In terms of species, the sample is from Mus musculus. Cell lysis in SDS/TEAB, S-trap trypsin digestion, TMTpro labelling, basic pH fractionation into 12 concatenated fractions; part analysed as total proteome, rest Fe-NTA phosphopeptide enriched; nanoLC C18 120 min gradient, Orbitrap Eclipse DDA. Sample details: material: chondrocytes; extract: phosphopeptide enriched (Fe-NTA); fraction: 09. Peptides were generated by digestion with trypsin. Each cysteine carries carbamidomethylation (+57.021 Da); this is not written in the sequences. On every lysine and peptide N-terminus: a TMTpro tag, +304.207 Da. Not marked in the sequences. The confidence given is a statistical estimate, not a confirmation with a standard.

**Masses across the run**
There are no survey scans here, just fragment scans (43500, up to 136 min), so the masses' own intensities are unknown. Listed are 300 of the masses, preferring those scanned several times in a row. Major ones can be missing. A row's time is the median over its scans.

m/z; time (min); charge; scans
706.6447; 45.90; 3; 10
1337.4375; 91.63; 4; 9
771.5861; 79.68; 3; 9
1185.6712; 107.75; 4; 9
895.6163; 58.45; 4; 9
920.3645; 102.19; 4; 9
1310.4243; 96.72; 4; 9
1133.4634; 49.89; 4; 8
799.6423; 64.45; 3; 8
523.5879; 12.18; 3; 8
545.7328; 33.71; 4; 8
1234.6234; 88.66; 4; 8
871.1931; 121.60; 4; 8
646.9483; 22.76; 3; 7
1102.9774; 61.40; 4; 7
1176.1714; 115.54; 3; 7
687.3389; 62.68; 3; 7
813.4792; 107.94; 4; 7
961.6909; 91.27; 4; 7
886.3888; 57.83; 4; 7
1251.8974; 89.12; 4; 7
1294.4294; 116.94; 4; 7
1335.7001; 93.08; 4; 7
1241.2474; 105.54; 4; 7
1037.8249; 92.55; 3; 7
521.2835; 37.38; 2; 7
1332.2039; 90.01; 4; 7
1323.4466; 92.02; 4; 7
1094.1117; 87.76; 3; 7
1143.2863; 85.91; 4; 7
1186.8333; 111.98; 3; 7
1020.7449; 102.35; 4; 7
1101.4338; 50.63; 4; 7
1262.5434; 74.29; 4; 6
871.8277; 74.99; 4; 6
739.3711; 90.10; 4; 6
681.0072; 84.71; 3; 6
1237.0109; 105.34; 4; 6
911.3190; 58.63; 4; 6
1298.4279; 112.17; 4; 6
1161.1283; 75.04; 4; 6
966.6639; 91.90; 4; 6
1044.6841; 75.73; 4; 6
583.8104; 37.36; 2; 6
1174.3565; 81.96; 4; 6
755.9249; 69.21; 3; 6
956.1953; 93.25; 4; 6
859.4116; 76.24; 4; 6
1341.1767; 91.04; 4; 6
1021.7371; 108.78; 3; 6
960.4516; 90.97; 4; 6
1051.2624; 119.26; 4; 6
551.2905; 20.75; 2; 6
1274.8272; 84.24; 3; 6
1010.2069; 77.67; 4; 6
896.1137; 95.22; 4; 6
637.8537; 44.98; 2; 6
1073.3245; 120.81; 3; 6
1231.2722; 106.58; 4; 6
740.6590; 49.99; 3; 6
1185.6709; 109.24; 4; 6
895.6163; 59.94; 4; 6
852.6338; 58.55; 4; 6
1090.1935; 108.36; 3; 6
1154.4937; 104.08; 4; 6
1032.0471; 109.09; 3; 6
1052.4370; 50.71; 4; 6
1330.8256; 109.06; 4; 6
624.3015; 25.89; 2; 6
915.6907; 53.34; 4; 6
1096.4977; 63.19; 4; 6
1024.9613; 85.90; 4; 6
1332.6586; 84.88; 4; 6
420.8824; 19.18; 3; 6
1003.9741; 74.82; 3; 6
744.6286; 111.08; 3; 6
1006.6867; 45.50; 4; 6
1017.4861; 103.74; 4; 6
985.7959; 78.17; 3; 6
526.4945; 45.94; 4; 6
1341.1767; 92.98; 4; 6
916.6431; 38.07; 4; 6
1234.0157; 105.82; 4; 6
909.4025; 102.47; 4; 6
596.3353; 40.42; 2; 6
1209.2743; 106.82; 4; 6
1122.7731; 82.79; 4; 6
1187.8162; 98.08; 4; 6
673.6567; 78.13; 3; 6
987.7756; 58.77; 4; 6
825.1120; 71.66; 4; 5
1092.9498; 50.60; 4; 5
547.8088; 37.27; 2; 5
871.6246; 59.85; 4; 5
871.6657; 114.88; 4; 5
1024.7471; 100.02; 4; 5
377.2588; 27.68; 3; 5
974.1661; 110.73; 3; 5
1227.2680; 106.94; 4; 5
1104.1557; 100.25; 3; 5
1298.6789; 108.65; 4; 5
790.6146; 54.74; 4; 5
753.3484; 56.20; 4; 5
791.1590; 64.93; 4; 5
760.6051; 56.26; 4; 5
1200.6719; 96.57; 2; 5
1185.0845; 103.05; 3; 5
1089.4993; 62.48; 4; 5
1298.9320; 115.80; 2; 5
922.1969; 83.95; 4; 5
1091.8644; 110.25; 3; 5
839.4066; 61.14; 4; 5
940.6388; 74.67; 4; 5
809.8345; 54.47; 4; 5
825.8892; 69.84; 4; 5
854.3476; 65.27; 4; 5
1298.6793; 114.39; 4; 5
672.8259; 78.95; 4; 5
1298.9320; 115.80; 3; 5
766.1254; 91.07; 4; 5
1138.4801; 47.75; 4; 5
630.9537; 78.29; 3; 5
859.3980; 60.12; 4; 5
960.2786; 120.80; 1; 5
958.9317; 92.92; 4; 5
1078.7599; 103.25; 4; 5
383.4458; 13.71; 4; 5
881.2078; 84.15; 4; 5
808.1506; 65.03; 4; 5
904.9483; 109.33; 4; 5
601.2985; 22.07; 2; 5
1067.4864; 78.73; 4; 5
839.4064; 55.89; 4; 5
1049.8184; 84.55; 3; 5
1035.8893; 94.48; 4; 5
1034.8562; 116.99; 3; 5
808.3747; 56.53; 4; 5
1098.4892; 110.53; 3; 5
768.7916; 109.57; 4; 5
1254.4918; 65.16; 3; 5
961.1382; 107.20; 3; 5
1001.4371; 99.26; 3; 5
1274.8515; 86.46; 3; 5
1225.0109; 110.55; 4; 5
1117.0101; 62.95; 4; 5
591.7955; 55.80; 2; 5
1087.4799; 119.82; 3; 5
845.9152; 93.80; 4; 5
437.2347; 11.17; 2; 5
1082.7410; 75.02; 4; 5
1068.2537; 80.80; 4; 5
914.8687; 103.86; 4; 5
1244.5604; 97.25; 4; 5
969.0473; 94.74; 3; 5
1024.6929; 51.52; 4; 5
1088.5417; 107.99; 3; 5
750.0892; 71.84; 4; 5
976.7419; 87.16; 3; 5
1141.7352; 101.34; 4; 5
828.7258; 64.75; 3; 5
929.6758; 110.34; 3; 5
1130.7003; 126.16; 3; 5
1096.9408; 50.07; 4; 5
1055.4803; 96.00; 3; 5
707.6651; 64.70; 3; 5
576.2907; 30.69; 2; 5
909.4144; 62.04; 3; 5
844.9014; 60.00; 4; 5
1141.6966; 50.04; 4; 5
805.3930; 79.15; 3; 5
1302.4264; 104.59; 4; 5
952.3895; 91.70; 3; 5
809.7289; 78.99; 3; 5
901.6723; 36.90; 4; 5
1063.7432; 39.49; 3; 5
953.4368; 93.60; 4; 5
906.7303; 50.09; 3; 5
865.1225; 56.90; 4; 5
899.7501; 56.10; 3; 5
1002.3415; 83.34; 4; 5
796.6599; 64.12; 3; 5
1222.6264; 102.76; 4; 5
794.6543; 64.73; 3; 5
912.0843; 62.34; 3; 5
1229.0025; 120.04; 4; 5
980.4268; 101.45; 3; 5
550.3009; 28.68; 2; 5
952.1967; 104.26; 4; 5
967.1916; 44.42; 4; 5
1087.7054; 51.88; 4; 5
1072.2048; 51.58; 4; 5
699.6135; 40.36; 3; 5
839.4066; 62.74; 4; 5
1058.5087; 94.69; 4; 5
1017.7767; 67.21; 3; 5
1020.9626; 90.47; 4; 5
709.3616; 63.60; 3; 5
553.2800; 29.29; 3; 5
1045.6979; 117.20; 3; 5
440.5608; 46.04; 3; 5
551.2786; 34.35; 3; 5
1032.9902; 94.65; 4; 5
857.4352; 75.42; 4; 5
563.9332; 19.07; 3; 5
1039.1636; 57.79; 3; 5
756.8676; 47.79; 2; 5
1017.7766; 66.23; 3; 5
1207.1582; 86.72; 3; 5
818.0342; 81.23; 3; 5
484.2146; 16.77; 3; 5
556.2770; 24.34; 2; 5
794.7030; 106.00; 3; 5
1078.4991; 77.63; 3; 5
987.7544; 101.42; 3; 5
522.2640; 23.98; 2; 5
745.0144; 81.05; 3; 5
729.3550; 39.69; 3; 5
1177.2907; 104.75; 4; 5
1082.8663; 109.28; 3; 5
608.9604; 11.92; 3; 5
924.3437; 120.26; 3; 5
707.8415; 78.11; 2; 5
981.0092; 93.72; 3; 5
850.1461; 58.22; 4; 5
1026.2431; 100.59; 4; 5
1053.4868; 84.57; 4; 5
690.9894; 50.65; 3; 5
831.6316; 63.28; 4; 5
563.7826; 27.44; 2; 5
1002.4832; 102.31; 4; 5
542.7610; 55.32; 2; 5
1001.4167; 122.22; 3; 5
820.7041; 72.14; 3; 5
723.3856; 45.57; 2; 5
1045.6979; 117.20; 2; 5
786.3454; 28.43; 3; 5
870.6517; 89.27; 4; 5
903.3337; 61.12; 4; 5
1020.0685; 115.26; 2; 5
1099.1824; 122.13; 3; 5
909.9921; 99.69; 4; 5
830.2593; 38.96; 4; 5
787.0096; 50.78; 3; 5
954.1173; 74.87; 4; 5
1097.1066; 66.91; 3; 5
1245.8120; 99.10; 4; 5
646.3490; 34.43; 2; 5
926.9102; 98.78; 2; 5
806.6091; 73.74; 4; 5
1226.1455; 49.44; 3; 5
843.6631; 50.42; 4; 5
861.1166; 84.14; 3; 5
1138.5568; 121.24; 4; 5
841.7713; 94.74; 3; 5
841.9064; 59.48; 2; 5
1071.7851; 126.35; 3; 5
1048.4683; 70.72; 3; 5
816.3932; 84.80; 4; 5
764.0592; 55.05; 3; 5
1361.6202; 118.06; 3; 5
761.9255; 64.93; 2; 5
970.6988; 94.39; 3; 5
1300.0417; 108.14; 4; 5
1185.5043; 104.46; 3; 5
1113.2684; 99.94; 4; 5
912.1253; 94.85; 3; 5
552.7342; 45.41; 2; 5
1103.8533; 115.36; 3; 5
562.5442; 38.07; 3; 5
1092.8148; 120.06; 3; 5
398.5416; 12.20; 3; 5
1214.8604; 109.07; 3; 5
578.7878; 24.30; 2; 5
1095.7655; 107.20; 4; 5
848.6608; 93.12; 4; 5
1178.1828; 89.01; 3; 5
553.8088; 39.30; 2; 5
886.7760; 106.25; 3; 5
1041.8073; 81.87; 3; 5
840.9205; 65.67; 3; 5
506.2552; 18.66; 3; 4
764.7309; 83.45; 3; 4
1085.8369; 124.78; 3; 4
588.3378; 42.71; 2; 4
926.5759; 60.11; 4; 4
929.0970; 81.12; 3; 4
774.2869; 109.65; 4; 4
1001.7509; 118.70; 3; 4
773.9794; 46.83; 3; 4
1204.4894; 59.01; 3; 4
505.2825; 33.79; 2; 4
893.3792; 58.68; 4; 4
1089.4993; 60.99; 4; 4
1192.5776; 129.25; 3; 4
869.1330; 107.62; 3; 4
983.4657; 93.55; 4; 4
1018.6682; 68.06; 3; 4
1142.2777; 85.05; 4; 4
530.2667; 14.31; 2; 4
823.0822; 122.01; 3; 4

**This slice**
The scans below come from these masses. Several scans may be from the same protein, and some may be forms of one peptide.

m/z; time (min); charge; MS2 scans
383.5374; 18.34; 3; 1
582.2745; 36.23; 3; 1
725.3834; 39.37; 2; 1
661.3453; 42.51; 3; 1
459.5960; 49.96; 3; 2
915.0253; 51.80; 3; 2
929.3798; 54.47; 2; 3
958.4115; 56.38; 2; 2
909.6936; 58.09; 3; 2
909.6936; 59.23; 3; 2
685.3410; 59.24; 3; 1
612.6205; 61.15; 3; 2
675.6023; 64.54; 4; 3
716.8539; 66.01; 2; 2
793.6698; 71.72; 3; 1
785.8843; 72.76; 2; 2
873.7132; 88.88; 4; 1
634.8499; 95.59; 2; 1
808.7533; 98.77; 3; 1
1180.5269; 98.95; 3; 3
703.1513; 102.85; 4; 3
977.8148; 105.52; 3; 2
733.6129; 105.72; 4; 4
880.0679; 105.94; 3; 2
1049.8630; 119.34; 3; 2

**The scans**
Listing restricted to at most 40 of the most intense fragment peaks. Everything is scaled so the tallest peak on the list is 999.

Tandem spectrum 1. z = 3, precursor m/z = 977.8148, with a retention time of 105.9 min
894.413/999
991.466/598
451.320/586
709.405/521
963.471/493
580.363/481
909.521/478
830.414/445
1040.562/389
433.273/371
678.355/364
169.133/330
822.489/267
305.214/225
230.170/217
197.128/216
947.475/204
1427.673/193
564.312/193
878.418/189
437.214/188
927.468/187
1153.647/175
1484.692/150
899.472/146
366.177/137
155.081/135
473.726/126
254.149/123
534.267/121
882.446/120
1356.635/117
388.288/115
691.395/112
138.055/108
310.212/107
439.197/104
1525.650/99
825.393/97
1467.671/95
Putative peptide: QMNM(+15.99)S(+79.97)PPPGNAGPVIMSLEEK [confident]
Source protein: Polyadenylate-binding protein 2 (Pabpn1, Q8CCS6)
Annotation:
  155.081 internal PG
  169.133 internal PV-CO
  197.128 internal PV
  254.149 internal GPV
  305.214 whole tag
  310.212 internal PVI
  366.177 internal PPGN
  433.273 b1
  437.214 internal PPGNA
  451.320 y1
  534.267 internal PPPGNA
  564.312 b2
  580.363 y2
  678.355 b3
  691.395 y3-H2O
  709.405 y3
  822.489 y4
  825.393 b4
  894.413 b5-H3PO4
  909.521 y5
  991.466 b6-H3PO4
  1040.562 y6
  1153.647 y7
  1356.635 b10-H3PO4
  1427.673 b11-H3PO4
  1484.692 b12-H3PO4
  1525.650 b11

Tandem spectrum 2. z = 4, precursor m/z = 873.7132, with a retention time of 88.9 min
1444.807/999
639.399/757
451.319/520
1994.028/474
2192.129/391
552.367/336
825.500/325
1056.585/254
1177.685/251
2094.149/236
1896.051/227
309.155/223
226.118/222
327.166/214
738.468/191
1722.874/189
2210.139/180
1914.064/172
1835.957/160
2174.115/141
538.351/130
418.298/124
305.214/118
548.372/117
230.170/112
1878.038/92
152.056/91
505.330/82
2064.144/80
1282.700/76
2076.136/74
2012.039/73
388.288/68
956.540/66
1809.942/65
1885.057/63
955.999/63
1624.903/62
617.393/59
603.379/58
Putative peptide: LSVGSVSSRPST(+79.97)PTLGTPTPQTMSVSTK [tentative]; or LSVGSVSSRPS(+79.97)TPTLGTPTPQTMSVSTK [doubtful]; or LSVGS(+79.97)VSSRPSTPTLGTPTPQTMSVSTK [doubtful]
Localization is not certain.
Source protein: Transcription initiation factor TFIID subunit 9 (Taf9, Q8VI33), if the peptide is right
Annotation (first sequence):
  226.118 internal PQ
  305.214 whole tag
  309.155 internal TPQ-H2O
  327.166 internal TPQ
  418.298 b1
  451.319 y1
  505.330 b2
  552.367 y2
  639.399 y3
  738.468 y4
  825.500 y5
  955.999 b16++
  956.540 y6
  1056.585 b19-H3PO4++
  1177.685 b9
  1282.700 y9
  1444.807 b12-H3PO4
  1722.874 b14-H2O
  1835.957 b15-H2O
  1914.064 b17-H3PO4
  1994.028 b17-H2O
  2012.039 b17
  2192.129 b19-H2O
  2210.139 b19

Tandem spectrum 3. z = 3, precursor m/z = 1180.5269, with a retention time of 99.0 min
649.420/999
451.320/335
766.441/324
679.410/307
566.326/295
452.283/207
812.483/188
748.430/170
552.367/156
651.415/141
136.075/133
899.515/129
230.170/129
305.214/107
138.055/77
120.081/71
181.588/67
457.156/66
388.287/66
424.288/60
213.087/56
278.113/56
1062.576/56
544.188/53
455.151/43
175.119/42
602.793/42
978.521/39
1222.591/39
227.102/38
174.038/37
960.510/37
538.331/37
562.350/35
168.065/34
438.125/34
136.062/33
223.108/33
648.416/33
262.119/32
Putative peptide: FNISPDEDSSSYSSNS(+79.97)DFNYSYPTK [doubtful]; or FNISPDEDS(+79.97)SSYSSNSDFNYSYPTK [doubtful]; or FNISPDEDSS(+79.97)SYSSNSDFNYSYPTK [doubtful]; or FNISPDEDSSSYSS(+79.97)NSDFNYSYPTK [doubtful]
Localization is not certain.
Source protein: Sodium-coupled neutral amino acid symporter 2 (Slc38a2, Q8CFE6), if the peptide is right
Annotation (first sequence):
  120.081 imm. F
  136.075 imm. Y
  213.087 internal PD
  262.119 internal FN
  278.113 internal NY
  305.214 whole tag
  424.288 a1
  451.320 y1
  452.283 b1
  457.156 internal PDED
  538.331 a2
  544.188 internal PDEDS
  552.367 y2
  566.326 b2
  649.420 y3
  651.415 a3
  679.410 b3
  748.430 b4-H2O
  766.441 b4
  812.483 y4
  899.515 y5
  960.510 b6-H2O
  978.521 b6
  1062.576 y6
  1222.591 b8

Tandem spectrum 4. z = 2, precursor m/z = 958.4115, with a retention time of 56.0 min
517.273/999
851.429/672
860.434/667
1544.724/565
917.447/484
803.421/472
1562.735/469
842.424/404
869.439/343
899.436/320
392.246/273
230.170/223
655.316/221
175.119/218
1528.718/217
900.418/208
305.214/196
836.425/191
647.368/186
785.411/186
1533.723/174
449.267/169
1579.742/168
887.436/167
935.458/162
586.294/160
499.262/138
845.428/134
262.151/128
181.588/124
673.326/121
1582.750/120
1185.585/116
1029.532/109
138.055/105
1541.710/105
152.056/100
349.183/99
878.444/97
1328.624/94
Putative peptide: SGPTSS(+79.97)PFSS(+79.97)PASSR [leaning]; or SGPTS(+79.97)SPFSS(+79.97)PASSR [doubtful]
Localization is not certain.
Source protein: Nuclear envelope pore membrane protein POM 121 (Pom121, Q8K3Z9)
Annotation (first sequence):
  175.119 y1
  262.151 y2
  305.214 whole tag
  349.183 y3
  392.246 b1
  449.267 b2
  499.262 y5-H2O
  517.273 y5
  586.294 y6-H3PO4
  647.368 b4
  673.326 y7-H3PO4
  803.421 b6-H3PO4
  917.447 y9-H3PO4

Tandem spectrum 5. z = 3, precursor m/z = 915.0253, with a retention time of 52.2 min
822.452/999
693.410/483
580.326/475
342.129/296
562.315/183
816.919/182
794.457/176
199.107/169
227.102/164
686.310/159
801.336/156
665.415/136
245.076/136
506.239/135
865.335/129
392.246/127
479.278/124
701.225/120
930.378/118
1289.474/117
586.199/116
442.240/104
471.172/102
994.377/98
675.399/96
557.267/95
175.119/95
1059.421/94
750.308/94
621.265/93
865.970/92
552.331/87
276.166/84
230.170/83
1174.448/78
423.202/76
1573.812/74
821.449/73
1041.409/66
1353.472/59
Putative peptide: SSTLEPEDEDDEEDEDT(+79.97)M(+15.99)TR [confident]
Source protein: Protein eva-1 homolog B (Eva1b, Q8K2Y3)
Annotation:
  175.119 y1
  199.107 internal EP-CO
  227.102 internal EP
  245.076 internal ED
  276.166 y2
  342.129 internal PED
  392.246 b1
  423.202 y3
  471.172 internal EPED
  479.278 b2
  506.239 y4-H3PO4
  552.331 a3
  562.315 b3-H2O
  580.326 b3
  586.199 y4-H2O
  621.265 y5-H3PO4
  665.415 a4
  675.399 b4-H2O
  693.410 b4
  701.225 y5-H2O
  750.308 y6-H3PO4
  794.457 a5
  822.452 b5
  865.335 y7-H3PO4
  994.377 y8-H3PO4
  1353.472 y11-H3PO4

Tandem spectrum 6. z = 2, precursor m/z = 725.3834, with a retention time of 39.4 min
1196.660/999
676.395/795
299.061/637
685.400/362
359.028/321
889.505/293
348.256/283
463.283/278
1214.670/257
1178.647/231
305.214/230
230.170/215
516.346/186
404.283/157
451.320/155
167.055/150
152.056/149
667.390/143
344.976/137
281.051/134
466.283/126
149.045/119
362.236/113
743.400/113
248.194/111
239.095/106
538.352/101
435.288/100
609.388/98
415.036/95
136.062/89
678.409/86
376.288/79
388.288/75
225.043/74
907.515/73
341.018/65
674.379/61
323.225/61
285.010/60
Putative peptide: GTPNS(+79.97)ASK [confident]
Source protein: Ankyrin repeat domain-containing protein 11 (Ankrd11, E9Q4F7) (or a close relative)
Annotation:
  305.214 whole tag
  362.236 b1
  435.288 a2
  451.320 y1
  463.283 b2
  538.352 y2
  609.388 y3
  674.379 b4
  676.395 precursor-H3PO4++
  678.409 y4-H3PO4
  743.400 b5-H3PO4
  889.505 y6-H3PO4

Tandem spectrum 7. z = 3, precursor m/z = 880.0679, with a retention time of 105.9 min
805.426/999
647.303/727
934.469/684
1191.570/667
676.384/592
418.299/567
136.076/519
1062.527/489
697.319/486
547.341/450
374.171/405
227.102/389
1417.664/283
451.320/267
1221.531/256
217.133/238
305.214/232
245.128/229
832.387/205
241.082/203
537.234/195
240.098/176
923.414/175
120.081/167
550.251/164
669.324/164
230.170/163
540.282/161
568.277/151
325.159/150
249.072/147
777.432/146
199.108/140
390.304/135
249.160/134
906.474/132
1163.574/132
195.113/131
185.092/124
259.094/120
Putative peptide: IEEEEQEPEPPEPFEYIDD [confident]
Source protein: 26S proteasome non-ATPase regulatory subunit 1 (Psmd1, Q3TXS7)
Annotation:
  120.081 imm. F
  136.076 imm. Y
  195.113 internal PP
  199.108 internal EP-CO
  217.133 internal PF-CO
  227.102 internal EP
  241.082 internal EE-H2O
  245.128 internal PF
  249.072 y2
  259.094 internal EE
  305.214 whole tag
  374.171 internal EPF
  390.304 a1
  418.299 b1
  537.234 internal PFEY
  547.341 b2
  550.251 internal PEPPE
  568.277 internal PPEPF
  647.303 internal PEPPEP
  676.384 b3
  697.319 internal PPEPFE
  777.432 a4
  805.426 b4
  906.474 a5
  934.469 b5
  1062.527 b6
  1163.574 a7
  1191.570 b7
  1221.531 y10
  1417.664 b9

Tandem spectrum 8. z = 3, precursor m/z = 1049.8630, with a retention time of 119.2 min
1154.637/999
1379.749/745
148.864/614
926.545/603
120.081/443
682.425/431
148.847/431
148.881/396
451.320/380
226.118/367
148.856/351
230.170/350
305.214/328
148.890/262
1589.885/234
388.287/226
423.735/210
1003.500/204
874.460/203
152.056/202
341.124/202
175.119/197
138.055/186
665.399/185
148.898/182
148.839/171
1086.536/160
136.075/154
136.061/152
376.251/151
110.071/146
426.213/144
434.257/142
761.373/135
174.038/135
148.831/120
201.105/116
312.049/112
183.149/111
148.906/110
Putative peptide: ENSGS(+79.97)LETINEPIPQPMPFPPSIIR [tentative]; or ENS(+79.97)GSLETINEPIPQPMPFPPSIIR [doubtful]
Localization is not certain.
Source protein: Membrane-associated guanylate kinase, WW and PDZ domain-containing protein 3 (Magi3, Q9EQJ9)
Annotation (first sequence):
  120.081 imm. F
  175.119 y1
  226.118 internal PQ
  305.214 whole tag
  434.257 b1
  665.399 y6-NH3
  682.425 y6
  761.373 b5-H3PO4
  874.460 b6-H3PO4
  926.545 y8
  1003.500 b7-H3PO4
  1154.637 y10
  1379.749 y12
  1589.885 y14

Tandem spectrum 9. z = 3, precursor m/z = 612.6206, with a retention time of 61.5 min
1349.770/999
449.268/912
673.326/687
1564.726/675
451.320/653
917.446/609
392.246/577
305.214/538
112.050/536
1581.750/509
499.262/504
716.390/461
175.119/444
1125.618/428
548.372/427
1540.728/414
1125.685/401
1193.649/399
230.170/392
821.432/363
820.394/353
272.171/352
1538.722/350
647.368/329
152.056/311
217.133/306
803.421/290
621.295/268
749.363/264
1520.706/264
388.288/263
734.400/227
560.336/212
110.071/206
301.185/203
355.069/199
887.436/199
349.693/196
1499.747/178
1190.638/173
Putative peptide: SGPTSSPFSSPASS(+79.97)R [tentative]; or SGPTSSPFSSPAS(+79.97)SR [doubtful]; or SGPTSSPFSS(+79.97)PASSR [doubtful]
Localization is not certain.
Source protein: Nuclear envelope pore membrane protein POM 121 (Pom121, Q8K3Z9)
Annotation (first sequence):
  175.119 y1
  305.214 whole tag
  392.246 b1
  449.268 b2
  499.262 y5-H3PO4
  647.368 b4
  673.326 y7-H3PO4
  716.390 b5-H2O
  734.400 b5
  803.421 b6-H2O
  820.394 y8-H3PO4
  821.432 b6
  917.446 y9-H3PO4

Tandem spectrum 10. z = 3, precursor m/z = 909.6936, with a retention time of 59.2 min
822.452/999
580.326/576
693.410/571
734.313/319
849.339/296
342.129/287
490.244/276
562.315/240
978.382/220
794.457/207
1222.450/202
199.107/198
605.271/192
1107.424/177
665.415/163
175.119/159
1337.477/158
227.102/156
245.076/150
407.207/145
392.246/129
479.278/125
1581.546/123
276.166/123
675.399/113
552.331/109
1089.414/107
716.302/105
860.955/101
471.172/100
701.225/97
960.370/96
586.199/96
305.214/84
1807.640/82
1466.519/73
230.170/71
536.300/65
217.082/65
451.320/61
Relative to scan 5, this peptide measures about 16.00 Da lighter. The peaks in common include scan 5's b1, b2, b3, b4, b5, y1 and y2. Moved by the same mass: scan 5's y3 to 407.207.
Putative peptide: SSTLEPEDEDDEEDEDT(+79.97)MTR [confident]
Source protein: Protein eva-1 homolog B (Eva1b, Q8K2Y3)
Annotation:
  175.119 y1
  199.107 internal EP-CO
  217.082 internal ED-CO
  227.102 internal EP
  245.076 internal ED
  276.166 y2
  305.214 whole tag
  342.129 internal PED
  392.246 b1
  407.207 y3
  471.172 internal EPED
  479.278 b2
  490.244 y4-H3PO4
  552.331 a3
  562.315 b3-H2O
  580.326 b3
  586.199 internal PEDED
  605.271 y5-H3PO4
  665.415 a4
  675.399 b4-H2O
  693.410 b4
  701.225 internal PEDEDD
  734.313 y6-H3PO4
  794.457 a5
  822.452 b5
  849.339 y7-H3PO4
  978.382 y8-H3PO4
  1107.424 y9-H3PO4
  1222.450 y10-H3PO4
  1337.477 y11-H3PO4
  1466.519 y12-H3PO4
  1581.546 y13-H3PO4
  1807.640 y15-H3PO4

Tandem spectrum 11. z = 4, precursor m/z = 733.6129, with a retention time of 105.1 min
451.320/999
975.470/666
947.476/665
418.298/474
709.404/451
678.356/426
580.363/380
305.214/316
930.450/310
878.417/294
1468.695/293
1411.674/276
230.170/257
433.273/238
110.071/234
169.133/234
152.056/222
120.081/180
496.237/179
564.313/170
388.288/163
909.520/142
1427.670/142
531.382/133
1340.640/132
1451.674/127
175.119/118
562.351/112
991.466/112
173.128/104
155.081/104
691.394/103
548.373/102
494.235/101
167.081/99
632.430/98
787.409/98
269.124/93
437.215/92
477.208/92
The same neutral mass as scan 1, in a different charge state. A modification may sit on another residue here, which would move the fragments between the two sites. Shared peaks include scan 1's b1, b2, b3, y1, y2, y3 and y5.
Putative peptide: QMNMS(+79.97)PPPGNAGPVIM(+15.99)SLEEK [confident]
Source protein: Polyadenylate-binding protein 2 (Pabpn1, Q8CCS6)
Annotation:
  155.081 internal PG
  269.124 internal PGN
  305.214 whole tag
  433.273 b1
  437.215 internal PPGNA
  451.320 y1
  494.235 internal PPGNAG
  562.351 y2-H2O
  564.313 b2
  580.363 y2
  678.356 b3
  691.394 y3-H2O
  709.404 y3
  878.417 b5-H3PO4
  909.520 y5
  975.470 b6-H3PO4
  1340.640 b10-H3PO4
  1411.674 b11-H3PO4
  1468.695 b12-H3PO4

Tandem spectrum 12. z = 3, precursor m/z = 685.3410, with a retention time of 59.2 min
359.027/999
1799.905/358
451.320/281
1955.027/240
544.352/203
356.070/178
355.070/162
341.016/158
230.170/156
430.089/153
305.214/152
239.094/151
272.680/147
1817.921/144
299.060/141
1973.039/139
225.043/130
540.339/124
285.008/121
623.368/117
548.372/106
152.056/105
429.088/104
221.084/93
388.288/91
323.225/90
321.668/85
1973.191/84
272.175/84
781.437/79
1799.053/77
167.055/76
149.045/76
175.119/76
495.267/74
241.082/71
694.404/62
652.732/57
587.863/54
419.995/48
Putative peptide: RT(+79.97)PEEEFSAGDK [fairly confident]
Source protein: Ankyrin repeat domain-containing protein 11 (Ankrd11, E9Q4F7)
Annotation:
  272.680 b2-H3PO4++
  305.214 whole tag
  321.668 b2++
  451.320 y1
  544.352 b2-H3PO4
  623.368 y3
  694.404 y4
  781.437 y5

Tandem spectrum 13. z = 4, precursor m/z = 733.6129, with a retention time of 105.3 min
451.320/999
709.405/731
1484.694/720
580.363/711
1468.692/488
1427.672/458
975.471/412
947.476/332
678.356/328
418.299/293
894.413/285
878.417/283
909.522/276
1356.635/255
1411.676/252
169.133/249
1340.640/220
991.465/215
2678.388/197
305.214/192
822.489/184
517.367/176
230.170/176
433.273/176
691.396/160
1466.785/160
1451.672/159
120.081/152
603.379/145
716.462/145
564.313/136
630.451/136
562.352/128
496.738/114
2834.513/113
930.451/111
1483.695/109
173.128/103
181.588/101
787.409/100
Same precursor as scan 11 and at about the same time. A modification may sit on another residue here, which would move the fragments between the two sites. Recurring here: scan 11's b1, b2, b3, y1, y2, y3 and y5.
Putative peptide: QMNM(+15.99)S(+79.97)PPPGNAGPVIMSLEEK [leaning]; or QMNMS(+79.97)PPPGNAGPVIM(+15.99)SLEEK [doubtful]
Localization is not certain.
Source protein: Polyadenylate-binding protein 2 (Pabpn1, Q8CCS6)
Annotation (first sequence):
  305.214 whole tag
  433.273 b1
  451.320 y1
  562.352 y2-H2O
  564.313 b2
  580.363 y2
  678.356 b3
  691.396 y3-H2O
  709.405 y3
  822.489 y4
  894.413 b5-H3PO4
  909.522 y5
  991.465 b6-H3PO4
  1356.635 b10-H3PO4
  1427.672 b11-H3PO4
  1484.694 b12-H3PO4

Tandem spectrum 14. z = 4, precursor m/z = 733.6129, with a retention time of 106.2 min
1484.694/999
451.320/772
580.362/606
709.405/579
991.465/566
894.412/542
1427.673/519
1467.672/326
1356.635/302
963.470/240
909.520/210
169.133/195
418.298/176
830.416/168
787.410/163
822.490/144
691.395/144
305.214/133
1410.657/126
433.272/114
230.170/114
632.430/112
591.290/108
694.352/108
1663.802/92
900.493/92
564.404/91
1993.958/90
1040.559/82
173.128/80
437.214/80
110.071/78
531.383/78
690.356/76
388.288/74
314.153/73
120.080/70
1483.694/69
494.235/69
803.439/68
Same precursor as scan 11. A modification may sit on another residue here, which would move the fragments between the two sites. Recurring here: that scan's b1, y1, y2, y3 and y5.
Putative peptide: QM(+15.99)NMS(+79.97)PPPGNAGPVIMSLEEK [fairly confident]
Source protein: Polyadenylate-binding protein 2 (Pabpn1, Q8CCS6)
Annotation:
  305.214 whole tag
  433.272 b1
  437.214 internal PPGNA
  451.320 y1
  494.235 internal PPGNAG
  580.362 y2
  691.395 y3-H2O
  694.352 b3
  709.405 y3
  822.490 y4
  894.412 b5-H3PO4
  909.520 y5
  991.465 b6-H3PO4
  1040.559 y6
  1356.635 b10-H3PO4
  1427.673 b11-H3PO4
  1484.694 b12-H3PO4

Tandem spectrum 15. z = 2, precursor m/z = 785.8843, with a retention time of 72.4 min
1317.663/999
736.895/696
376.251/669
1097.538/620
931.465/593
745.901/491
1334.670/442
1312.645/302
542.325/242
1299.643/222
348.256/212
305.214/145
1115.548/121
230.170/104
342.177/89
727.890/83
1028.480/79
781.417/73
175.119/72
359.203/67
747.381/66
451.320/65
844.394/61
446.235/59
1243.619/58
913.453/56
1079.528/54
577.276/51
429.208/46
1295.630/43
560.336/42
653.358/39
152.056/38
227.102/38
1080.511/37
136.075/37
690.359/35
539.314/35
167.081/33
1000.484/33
Putative peptide: APS(+79.97)PSGLMSPSR [fairly confident]
Source protein: Calmodulin-regulated spectrin-associated protein 3 (Camsap3, Q80VC9)
Annotation:
  175.119 y1
  305.214 whole tag
  342.177 y3-NH3
  348.256 a1
  359.203 y3
  376.251 b1
  429.208 y4-NH3
  446.235 y4
  542.325 b3-H3PO4
  577.276 y5
  690.359 y6
  736.895 precursor-H3PO4++
  747.381 y7
  913.453 y9-H2O
  931.465 y9
  1000.484 y10-H3PO4
  1097.538 y11-H3PO4

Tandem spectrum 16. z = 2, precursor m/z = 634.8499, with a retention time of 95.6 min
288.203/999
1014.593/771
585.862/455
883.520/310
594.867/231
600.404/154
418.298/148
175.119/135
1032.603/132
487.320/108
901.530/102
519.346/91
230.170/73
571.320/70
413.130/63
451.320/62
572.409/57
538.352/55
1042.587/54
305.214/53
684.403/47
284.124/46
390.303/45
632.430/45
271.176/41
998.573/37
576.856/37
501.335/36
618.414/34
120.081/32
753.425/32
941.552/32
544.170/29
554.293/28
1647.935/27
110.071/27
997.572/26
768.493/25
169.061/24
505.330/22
Putative peptide: LS(+79.97)LPADIR [confident]
Source protein: Cyclin-dependent kinase 16 (Cdk16, Q04735) (or a close relative)
Annotation:
  175.119 y1
  271.176 y2-NH3
  284.124 internal PAD
  288.203 y2
  305.214 whole tag
  390.303 a1
  418.298 b1
  487.320 b2-H3PO4
  554.293 y5-NH3
  571.320 y5
  585.862 precursor-H3PO4++
  600.404 b3-H3PO4
  684.403 y6
  753.425 y7-H3PO4
  768.493 b5-H3PO4
  883.520 b6-H3PO4

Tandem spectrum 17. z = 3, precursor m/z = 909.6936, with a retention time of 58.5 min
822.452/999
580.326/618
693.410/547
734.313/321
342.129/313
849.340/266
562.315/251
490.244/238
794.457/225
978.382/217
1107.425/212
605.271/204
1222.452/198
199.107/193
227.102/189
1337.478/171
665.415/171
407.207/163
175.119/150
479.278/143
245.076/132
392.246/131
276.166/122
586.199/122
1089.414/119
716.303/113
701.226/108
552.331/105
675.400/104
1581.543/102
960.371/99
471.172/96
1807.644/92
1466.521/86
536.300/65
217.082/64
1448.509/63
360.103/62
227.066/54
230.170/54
The same precursor as scan 10. Shared peaks include scan 10's b1, b2, b3, b4, b5, y1, y2 and y3.
Putative peptide: SSTLEPEDEDDEEDEDT(+79.97)MTR [confident]
Source protein: Protein eva-1 homolog B (Eva1b, Q8K2Y3)
Annotation:
  175.119 y1
  199.107 internal EP-CO
  217.082 internal ED-CO
  227.066 internal ED-H2O
  227.102 internal EP
  245.076 internal ED
  276.166 y2
  342.129 internal PED
  360.103 internal DED
  392.246 b1
  407.207 y3
  471.172 internal EPED
  479.278 b2
  490.244 y4-H3PO4
  552.331 a3
  562.315 b3-H2O
  580.326 b3
  586.199 internal PEDED
  605.271 y5-H3PO4
  665.415 a4
  675.400 b4-H2O
  693.410 b4
  701.226 internal PEDEDD
  734.313 y6-H3PO4
  794.457 a5
  822.452 b5
  849.340 y7-H3PO4
  978.382 y8-H3PO4
  1107.425 y9-H3PO4
  1222.452 y10-H3PO4
  1337.478 y11-H3PO4
  1466.521 y12-H3PO4
  1581.543 y13-H3PO4
  1807.644 y15-H3PO4

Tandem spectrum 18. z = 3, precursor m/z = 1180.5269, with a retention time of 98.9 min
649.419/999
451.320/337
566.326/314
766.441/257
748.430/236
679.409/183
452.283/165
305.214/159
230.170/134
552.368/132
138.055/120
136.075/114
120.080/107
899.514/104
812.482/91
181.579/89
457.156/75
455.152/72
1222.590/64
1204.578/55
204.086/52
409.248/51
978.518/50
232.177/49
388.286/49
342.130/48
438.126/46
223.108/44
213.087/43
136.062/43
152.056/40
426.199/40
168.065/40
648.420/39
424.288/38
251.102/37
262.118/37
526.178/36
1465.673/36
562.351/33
Putative peptide: FNISPDEDSS(+79.97)SYSSNSDFNYSYPTK [doubtful]; or FNISPDEDSSS(+79.97)YSSNSDFNYSYPTK [doubtful]; or FNISPDEDS(+79.97)SSYSSNSDFNYSYPTK [doubtful]; or FNISPDEDSSSYSSNS(+79.97)DFNYSYPTK [doubtful]
Localization is not certain.
Source protein: Sodium-coupled neutral amino acid symporter 2 (Slc38a2, Q8CFE6), if the peptide is right
Annotation (first sequence):
  120.080 imm. F
  136.075 imm. Y
  213.087 internal PD
  223.108 internal SY-CO
  251.102 internal SY
  262.118 internal FN
  305.214 whole tag
  342.130 internal PDE
  424.288 a1
  451.320 y1
  452.283 b1
  457.156 internal PDED
  552.368 y2
  566.326 b2
  649.419 y3
  679.409 b3
  748.430 b4-H2O
  766.441 b4
  812.482 y4
  899.514 y5
  978.518 b6
  1204.578 b8-H2O
  1222.590 b8
  1465.673 b11-H3PO4

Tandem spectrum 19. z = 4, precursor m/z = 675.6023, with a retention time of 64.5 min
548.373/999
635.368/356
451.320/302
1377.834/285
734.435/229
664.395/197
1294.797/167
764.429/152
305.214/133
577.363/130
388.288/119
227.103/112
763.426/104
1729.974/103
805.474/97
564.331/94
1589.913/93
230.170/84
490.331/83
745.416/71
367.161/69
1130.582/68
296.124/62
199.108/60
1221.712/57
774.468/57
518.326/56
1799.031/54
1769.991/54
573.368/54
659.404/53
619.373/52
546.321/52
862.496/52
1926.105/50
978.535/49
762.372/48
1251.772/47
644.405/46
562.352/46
Putative peptide: TASAVAGKT(+79.97)PDAS(+79.97)PEPK [confident]
Source protein: 26S proteasome non-ATPase regulatory subunit 1 (Psmd1, Q3TXS7)
Annotation:
  199.108 internal PE-CO
  227.103 internal PE
  305.214 whole tag
  451.320 y1
  490.331 internal GK
  546.321 b3-H2O
  548.373 y2
  564.331 b3
  635.368 b4
  659.404 y3-H2O
  734.435 b5
  774.468 y4
  805.474 b6
  862.496 b7
  1294.797 b8
  1377.834 b9-H3PO4
  1589.913 b11-H3PO4

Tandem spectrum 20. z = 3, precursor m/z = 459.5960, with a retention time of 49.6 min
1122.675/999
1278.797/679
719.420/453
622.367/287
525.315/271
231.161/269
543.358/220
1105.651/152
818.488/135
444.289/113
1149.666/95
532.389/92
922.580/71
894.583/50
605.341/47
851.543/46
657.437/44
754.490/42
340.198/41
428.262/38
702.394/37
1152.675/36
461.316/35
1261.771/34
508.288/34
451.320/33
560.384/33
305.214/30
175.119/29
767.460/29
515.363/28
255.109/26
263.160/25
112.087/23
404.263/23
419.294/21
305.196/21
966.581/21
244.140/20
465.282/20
Putative peptide: RVPPPALS(+79.97)R [confident]
Source protein: Eukaryotic translation initiation factor 3 subunit A (Eif3a, P23116)
Annotation:
  112.087 imm. R-NH3
  175.119 y1
  231.161 b1++
  244.140 y2-H3PO4
  255.109 y4-NH3++
  263.160 y5-H3PO4++
  305.214 whole tag
  428.262 y4-H3PO4
  461.316 b1
  525.315 y5-H3PO4
  532.389 a2
  543.358 b2-NH3
  560.384 b2
  622.367 y6-H3PO4
  657.437 b3
  719.420 y7-H3PO4
  754.490 b4
  818.488 y8-H3PO4
  851.543 b5
  894.583 a6
  922.580 b6

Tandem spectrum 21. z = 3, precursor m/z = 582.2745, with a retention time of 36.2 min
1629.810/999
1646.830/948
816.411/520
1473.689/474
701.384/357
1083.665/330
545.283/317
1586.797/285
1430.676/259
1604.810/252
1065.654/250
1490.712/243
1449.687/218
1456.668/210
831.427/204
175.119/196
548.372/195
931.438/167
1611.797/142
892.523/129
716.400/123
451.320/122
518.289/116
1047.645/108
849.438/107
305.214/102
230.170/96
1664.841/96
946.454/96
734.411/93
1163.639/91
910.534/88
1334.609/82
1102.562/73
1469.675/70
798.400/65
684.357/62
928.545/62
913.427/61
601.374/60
Putative peptide: RGT(+79.97)DDDRPSWR [confident]
Source protein: Eukaryotic translation initiation factor 3 subunit A (Eif3a, P23116)
Annotation:
  175.119 y1
  305.214 whole tag
  545.283 y4
  601.374 b3-H3PO4
  684.357 y5-NH3
  701.384 y5
  716.400 b4-H3PO4
  798.400 y6-H2O
  816.411 y6
  831.427 b5-H3PO4
  913.427 y7-H2O
  931.438 y7
  946.454 b6-H3PO4
  1102.562 b7-H3PO4

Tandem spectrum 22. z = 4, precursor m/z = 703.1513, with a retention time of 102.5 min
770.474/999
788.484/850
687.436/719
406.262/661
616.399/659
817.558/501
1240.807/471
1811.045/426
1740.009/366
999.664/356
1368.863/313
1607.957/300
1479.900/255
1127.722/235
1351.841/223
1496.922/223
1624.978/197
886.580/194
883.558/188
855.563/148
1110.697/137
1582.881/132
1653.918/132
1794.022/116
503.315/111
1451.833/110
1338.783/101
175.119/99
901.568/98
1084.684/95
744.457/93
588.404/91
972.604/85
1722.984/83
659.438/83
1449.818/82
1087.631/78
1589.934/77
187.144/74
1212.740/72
Putative peptide: TPLATIADQQQLQLS(+79.97)PLKR [confident]
Source protein: Ribonucleoside-diphosphate reductase subunit M2 (Rrm2, P11157)
Annotation:
  175.119 y1
  406.262 b1
  503.315 b2
  588.404 a3
  616.399 b3
  659.438 a4
  687.436 b4
  770.474 b5-H2O
  788.484 b5
  817.558 y4
  883.558 b6-H2O
  886.580 y5-H3PO4
  901.568 b6
  972.604 b7
  999.664 y6-H3PO4
  1087.631 b8
  1127.722 y7-H3PO4
  1240.807 y8-H3PO4
  1338.783 y8
  1368.863 y9-H3PO4
  1449.818 y9-NH3
  1496.922 y10-H3PO4
  1624.978 y11-H3PO4
  1740.009 y12-H3PO4
  1811.045 y13-H3PO4

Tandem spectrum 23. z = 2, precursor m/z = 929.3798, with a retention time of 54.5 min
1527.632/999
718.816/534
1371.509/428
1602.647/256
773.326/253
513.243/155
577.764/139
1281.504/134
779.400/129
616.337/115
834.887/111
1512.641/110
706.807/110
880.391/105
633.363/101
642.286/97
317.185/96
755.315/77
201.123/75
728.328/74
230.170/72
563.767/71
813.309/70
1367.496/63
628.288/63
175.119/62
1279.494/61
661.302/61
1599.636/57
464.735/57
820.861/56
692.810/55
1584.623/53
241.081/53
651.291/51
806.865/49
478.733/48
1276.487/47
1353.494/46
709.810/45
Putative peptide: GRDYCS(+79.97)EEEDIT [confident]
Source protein: Uncharacterized protein C1orf21 homolog (Q8K207)
Annotation:
  513.243 b6-H3PO4++
  577.764 b7-H3PO4++
  616.337 b3-NH3
  633.363 b3
  642.286 b8-H3PO4++
  706.807 b9-H3PO4++
  779.400 b4-NH3
  813.309 b10++
  820.861 b11-H3PO4++
  880.391 precursor-H3PO4++
  1527.632 b10-H3PO4

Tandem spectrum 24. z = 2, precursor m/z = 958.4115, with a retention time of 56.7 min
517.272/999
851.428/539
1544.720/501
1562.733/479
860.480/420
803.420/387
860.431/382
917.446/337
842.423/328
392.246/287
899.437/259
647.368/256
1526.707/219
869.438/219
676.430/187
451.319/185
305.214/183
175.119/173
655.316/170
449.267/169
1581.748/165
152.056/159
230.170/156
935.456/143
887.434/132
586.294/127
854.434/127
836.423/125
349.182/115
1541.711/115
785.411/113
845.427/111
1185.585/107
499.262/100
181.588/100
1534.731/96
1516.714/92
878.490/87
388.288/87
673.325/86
Putative peptide: SGPTSS(+79.97)PFSS(+79.97)PASSR [leaning]; or SGPTS(+79.97)SPFSS(+79.97)PASSR [doubtful]
Localization is not certain.
Source protein: Nuclear envelope pore membrane protein POM 121 (Pom121, Q8K3Z9)
Annotation (first sequence):
  175.119 y1
  305.214 whole tag
  349.182 y3
  392.246 b1
  449.267 b2
  499.262 y5-H2O
  517.272 y5
  586.294 y6-H3PO4
  647.368 b4
  673.325 y7-H3PO4
  803.420 b6-H3PO4
  917.446 y9-H3PO4

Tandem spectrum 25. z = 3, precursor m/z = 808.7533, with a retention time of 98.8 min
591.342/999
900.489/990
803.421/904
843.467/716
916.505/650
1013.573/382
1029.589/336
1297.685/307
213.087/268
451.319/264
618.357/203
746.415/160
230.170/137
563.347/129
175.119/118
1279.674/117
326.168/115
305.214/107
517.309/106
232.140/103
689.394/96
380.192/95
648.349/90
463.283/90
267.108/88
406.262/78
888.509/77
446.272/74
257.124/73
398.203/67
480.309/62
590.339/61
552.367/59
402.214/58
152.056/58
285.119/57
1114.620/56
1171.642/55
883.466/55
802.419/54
Putative peptide: TGQPDLLGS(+79.97)GTLGPGATATLGR [confident]
Source protein: Protein eva-1 homolog B (Eva1b, Q8K2Y3)
Annotation:
  175.119 y1
  213.087 internal PD
  232.140 y2
  305.214 whole tag
  326.168 internal PDL
  398.203 internal PGATA
  406.262 b1
  446.272 y4
  463.283 b2
  517.309 y5
  563.347 a3
  591.342 b3
  618.357 y6
  689.394 y7
  746.415 y8
  802.419 y17-H2O++
  803.421 b5
  843.467 y9
  883.466 y10-NH3
  888.509 a6
  900.489 y10
  916.505 b6
  1013.573 y11
  1029.589 b7
  1114.620 y12
  1171.642 y13
  1297.685 y15-H3PO4

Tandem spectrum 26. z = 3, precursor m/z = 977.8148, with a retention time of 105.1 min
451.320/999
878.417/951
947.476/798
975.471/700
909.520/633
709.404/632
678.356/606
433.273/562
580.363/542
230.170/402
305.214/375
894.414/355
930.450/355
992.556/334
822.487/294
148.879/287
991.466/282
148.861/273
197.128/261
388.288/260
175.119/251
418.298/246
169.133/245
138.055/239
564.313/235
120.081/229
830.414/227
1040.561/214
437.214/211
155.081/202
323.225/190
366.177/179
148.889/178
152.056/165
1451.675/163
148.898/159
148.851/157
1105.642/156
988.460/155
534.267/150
The same precursor as scan 1. Recurring here: scan 1's b2, b3, y1, y2, y3, y4, y5 and y6.
Putative peptide: QMNM(+15.99)S(+79.97)PPPGNAGPVIMSLEEK [fairly confident]; or QMNMS(+79.97)PPPGNAGPVIM(+15.99)SLEEK [doubtful]
Localization is not certain.
Source protein: Polyadenylate-binding protein 2 (Pabpn1, Q8CCS6)
Annotation (first sequence):
  305.214 whole tag
  366.177 internal PPGN
  433.273 b1
  437.214 internal PPGNA
  451.320 y1
  534.267 internal PPPGNA
  564.313 b2
  580.363 y2
  678.356 b3
  709.404 y3
  822.487 y4
  894.414 b5-H3PO4
  909.520 y5
  991.466 b6-H3PO4
  1040.561 y6

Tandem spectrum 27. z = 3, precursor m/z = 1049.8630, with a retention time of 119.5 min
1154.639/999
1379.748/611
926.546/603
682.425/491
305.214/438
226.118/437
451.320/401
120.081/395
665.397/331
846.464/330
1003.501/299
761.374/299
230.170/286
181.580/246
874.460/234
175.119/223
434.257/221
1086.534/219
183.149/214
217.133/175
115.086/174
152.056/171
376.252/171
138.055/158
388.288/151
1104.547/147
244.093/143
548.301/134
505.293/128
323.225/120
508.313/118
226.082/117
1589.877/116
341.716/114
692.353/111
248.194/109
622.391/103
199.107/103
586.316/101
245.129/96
Putative peptide: ENSGS(+79.97)LETINEPIPQPMPFPPSIIR [fairly confident]
Source protein: Membrane-associated guanylate kinase, WW and PDZ domain-containing protein 3 (Magi3, Q9EQJ9)
Annotation:
  120.081 imm. F
  175.119 y1
  217.133 internal PF-CO
  226.082 internal NE-H2O
  226.118 internal PQ
  244.093 internal NE
  245.129 internal PF
  305.214 whole tag
  341.716 y6++
  434.257 b1
  508.313 internal PPSII
  548.301 b2
  665.397 y6-NH3
  682.425 y6
  692.353 b4
  761.374 b5-H3PO4
  874.460 b6-H3PO4
  926.546 y8
  1003.501 b7-H3PO4
  1104.547 b8-H3PO4
  1154.639 y10
  1379.748 y12
  1589.877 y14

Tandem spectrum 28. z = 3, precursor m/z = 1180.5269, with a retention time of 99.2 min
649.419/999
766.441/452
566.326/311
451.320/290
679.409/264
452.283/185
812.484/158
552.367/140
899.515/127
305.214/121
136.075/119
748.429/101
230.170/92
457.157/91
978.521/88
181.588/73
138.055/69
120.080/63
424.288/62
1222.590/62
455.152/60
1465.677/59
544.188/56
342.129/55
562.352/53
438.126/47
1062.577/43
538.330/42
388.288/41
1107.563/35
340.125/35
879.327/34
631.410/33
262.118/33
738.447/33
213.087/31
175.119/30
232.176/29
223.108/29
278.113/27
Putative peptide: FNISPDEDSS(+79.97)SYSSNSDFNYSYPTK [doubtful]; or FNISPDEDSSS(+79.97)YSSNSDFNYSYPTK [doubtful]; or FNISPDEDS(+79.97)SSYSSNSDFNYSYPTK [doubtful]; or FNISPDEDSSSYS(+79.97)SNSDFNYSYPTK [doubtful]
Localization is not certain.
Source protein: Sodium-coupled neutral amino acid symporter 2 (Slc38a2, Q8CFE6), if the peptide is right
Annotation (first sequence):
  120.080 imm. F
  136.075 imm. Y
  213.087 internal PD
  262.118 internal FN
  278.113 internal NY
  305.214 whole tag
  342.129 internal PDE
  424.288 a1
  451.320 y1
  452.283 b1
  457.157 internal PDED
  538.330 a2
  544.188 internal PDEDS
  552.367 y2
  566.326 b2
  631.410 y3-H2O
  649.419 y3
  679.409 b3
  738.447 a4
  748.429 b4-H2O
  766.441 b4
  812.484 y4
  899.515 y5
  978.521 b6
  1062.577 y6
  1107.563 b7
  1222.590 b8
  1465.677 b11-H3PO4

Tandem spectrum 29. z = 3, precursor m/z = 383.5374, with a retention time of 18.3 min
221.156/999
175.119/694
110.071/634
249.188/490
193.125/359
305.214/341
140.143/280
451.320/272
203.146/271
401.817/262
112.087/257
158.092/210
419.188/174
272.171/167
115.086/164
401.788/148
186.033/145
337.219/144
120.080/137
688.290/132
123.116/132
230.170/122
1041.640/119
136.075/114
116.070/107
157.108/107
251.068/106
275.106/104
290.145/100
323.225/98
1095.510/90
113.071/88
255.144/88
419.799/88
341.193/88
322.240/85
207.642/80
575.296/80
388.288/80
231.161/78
Putative peptide: RGPDEDR [confident]
Source protein: Eukaryotic translation initiation factor 3 subunit A (Eif3a, P23116)
Annotation:
  112.087 imm. R-NH3
  157.108 y1-H2O
  158.092 y1-NH3
  175.119 y1
  231.161 b1++
  290.145 y2
  305.214 whole tag
  419.188 y3
  688.290 y6

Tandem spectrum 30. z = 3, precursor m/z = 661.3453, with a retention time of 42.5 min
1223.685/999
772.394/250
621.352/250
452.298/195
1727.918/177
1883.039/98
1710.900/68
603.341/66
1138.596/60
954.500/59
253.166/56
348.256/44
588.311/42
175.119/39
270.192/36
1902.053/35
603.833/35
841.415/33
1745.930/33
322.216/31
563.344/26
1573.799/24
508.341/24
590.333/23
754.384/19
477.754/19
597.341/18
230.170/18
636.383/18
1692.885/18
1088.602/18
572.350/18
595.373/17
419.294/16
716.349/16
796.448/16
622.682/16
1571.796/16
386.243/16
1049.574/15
Putative peptide: RLS(+79.97)QSTESNSGK [fairly confident]
Source protein: DENN domain-containing protein 2A (Dennd2a, Q8C4S8)
Annotation:
  322.216 b3-H3PO4++
  386.243 b4-H3PO4++
  508.341 y2
  588.311 b8-H3PO4++
  595.373 y3
  796.448 y5
  1088.602 b7-H3PO4

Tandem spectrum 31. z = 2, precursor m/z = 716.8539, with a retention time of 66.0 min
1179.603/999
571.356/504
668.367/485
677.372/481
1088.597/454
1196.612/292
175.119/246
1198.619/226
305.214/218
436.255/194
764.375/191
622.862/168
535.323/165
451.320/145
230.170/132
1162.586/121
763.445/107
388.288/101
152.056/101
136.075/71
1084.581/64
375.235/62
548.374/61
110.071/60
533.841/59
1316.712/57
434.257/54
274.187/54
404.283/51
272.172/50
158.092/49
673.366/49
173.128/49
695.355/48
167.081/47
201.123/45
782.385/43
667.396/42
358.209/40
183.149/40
Putative peptide: MVCS(+79.97)PVTVR [confident]
Source protein: Nuclear envelope pore membrane protein POM 121 (Pom121, Q8K3Z9)
Annotation:
  158.092 y1-NH3
  175.119 y1
  274.187 y2
  305.214 whole tag
  358.209 y3-NH3
  375.235 y3
  436.255 b1
  535.323 b2
  571.356 y5
  695.355 b3
  764.375 b4-H3PO4

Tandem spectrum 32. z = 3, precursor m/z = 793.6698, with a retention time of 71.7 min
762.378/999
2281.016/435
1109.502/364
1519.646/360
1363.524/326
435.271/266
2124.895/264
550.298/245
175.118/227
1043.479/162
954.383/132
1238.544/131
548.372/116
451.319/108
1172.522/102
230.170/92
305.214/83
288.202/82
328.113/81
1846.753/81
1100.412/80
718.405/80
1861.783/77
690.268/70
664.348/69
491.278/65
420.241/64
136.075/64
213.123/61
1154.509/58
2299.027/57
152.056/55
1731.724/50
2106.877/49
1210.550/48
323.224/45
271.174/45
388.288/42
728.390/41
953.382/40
Putative peptide: DSSRDEDEPS(+79.97)DPDDFLR [confident]
Source protein: UV-stimulated scaffold protein A (Uvssa, Q9D479)
Annotation:
  175.118 y1
  271.174 y2-NH3
  288.202 y2
  305.214 whole tag
  328.113 internal DPD
  420.241 b1
  435.271 y3
  550.298 y4
  762.378 y6
  1043.479 y9-H3PO4
  1109.502 b7
  1172.522 y10-H3PO4
  1210.550 a8
  1238.544 b8
  1519.646 b11-H3PO4
  1731.724 b13-H3PO4
  1846.753 b14-H3PO4
  1861.783 y16-H3PO4

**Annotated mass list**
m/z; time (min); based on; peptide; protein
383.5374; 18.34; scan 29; RGPDEDR; Eif3a
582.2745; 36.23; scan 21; RGT(+79.97)DDDRPSWR; Eif3a
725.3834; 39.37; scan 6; GTPNS(+79.97)ASK; Ankrd11 (or a close relative)
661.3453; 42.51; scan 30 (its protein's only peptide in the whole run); RLS(+79.97)QSTESNSGK; Dennd2a (rests on one peptide)
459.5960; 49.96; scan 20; RVPPPALS(+79.97)R; Eif3a
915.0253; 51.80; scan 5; SSTLEPEDEDDEEDEDT(+79.97)M(+15.99)TR; Eva1b
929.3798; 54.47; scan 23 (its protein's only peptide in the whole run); GRDYCS(+79.97)EEEDIT; Uncharacterized protein C1orf21 homolog (Q8K207) (rests on one peptide)
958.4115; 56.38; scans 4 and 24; SGPTSS(+79.97)PFSS(+79.97)PASSR (site uncertain); Pom121
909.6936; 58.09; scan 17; SSTLEPEDEDDEEDEDT(+79.97)MTR; Eva1b
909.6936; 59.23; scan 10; SSTLEPEDEDDEEDEDT(+79.97)MTR; Eva1b
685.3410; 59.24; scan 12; RT(+79.97)PEEEFSAGDK; Ankrd11
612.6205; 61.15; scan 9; SGPTSSPFSSPASS(+79.97)R (site uncertain); Pom121
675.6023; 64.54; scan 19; TASAVAGKT(+79.97)PDAS(+79.97)PEPK; Psmd1
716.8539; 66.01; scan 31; MVCS(+79.97)PVTVR; Pom121
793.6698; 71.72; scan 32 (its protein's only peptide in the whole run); DSSRDEDEPS(+79.97)DPDDFLR; Uvssa (rests on one peptide)
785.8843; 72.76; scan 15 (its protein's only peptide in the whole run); APS(+79.97)PSGLMSPSR; Camsap3 (rests on one peptide)
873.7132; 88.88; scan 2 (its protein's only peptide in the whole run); LSVGSVSSRPST(+79.97)PTLGTPTPQTMSVSTK (only a guess); Taf9, if the peptide is right (rests on one peptide)
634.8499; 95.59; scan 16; LS(+79.97)LPADIR; Cdk16 (or a close relative)
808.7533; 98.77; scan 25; TGQPDLLGS(+79.97)GTLGPGATATLGR; Eva1b
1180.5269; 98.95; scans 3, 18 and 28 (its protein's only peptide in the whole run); FNISPDEDSS(+79.97)SYSSNSDFNYSYPTK (only a guess); Slc38a2, if the peptide is right (rests on one peptide)
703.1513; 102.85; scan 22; TPLATIADQQQLQLS(+79.97)PLKR; Rrm2
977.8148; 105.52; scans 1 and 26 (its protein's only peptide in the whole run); QMNM(+15.99)S(+79.97)PPPGNAGPVIMSLEEK; Pabpn1 (rests on one peptide)
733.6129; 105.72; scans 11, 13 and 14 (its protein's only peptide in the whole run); QMNMS(+79.97)PPPGNAGPVIM(+15.99)SLEEK; Pabpn1 (rests on one peptide)
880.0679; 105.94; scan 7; IEEEEQEPEPPEPFEYIDD; Psmd1
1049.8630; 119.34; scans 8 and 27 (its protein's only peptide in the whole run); ENSGS(+79.97)LETINEPIPQPMPFPPSIIR; Magi3 (rests on one peptide)

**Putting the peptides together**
- Scans 4, 9, 24 and 31: 2 peptides of Nuclear envelope pore membrane protein POM 121 (Pom121, Q8K3Z9). These scans cover residues 241-249 and 404-418 of its 1200 residues.
- Scans 5, 10, 17 and 25: 2 peptides of Protein eva-1 homolog B (Eva1b, Q8K2Y3). These scans cover residues 70-89 and 139-160 of its 164 residues.
- Scans 6 and 12: 2 peptides of Ankyrin repeat domain-containing protein 11 (Ankrd11, E9Q4F7). These scans cover residues 149-156 and 1782-1793 of its 2643 residues. 1 of the peptides could also come from a close relative.
- Scans 7 and 19: 2 peptides of 26S proteasome non-ATPase regulatory subunit 1 (Psmd1, Q3TXS7). These scans cover residues 303-319 and 935-953 of its 953 residues.
- Scans 20, 21 and 29: 3 peptides of Eukaryotic translation initiation factor 3 subunit A (Eif3a, P23116). These scans cover residues 970-976, 980-990 and 1293-1301 of its 1344 residues.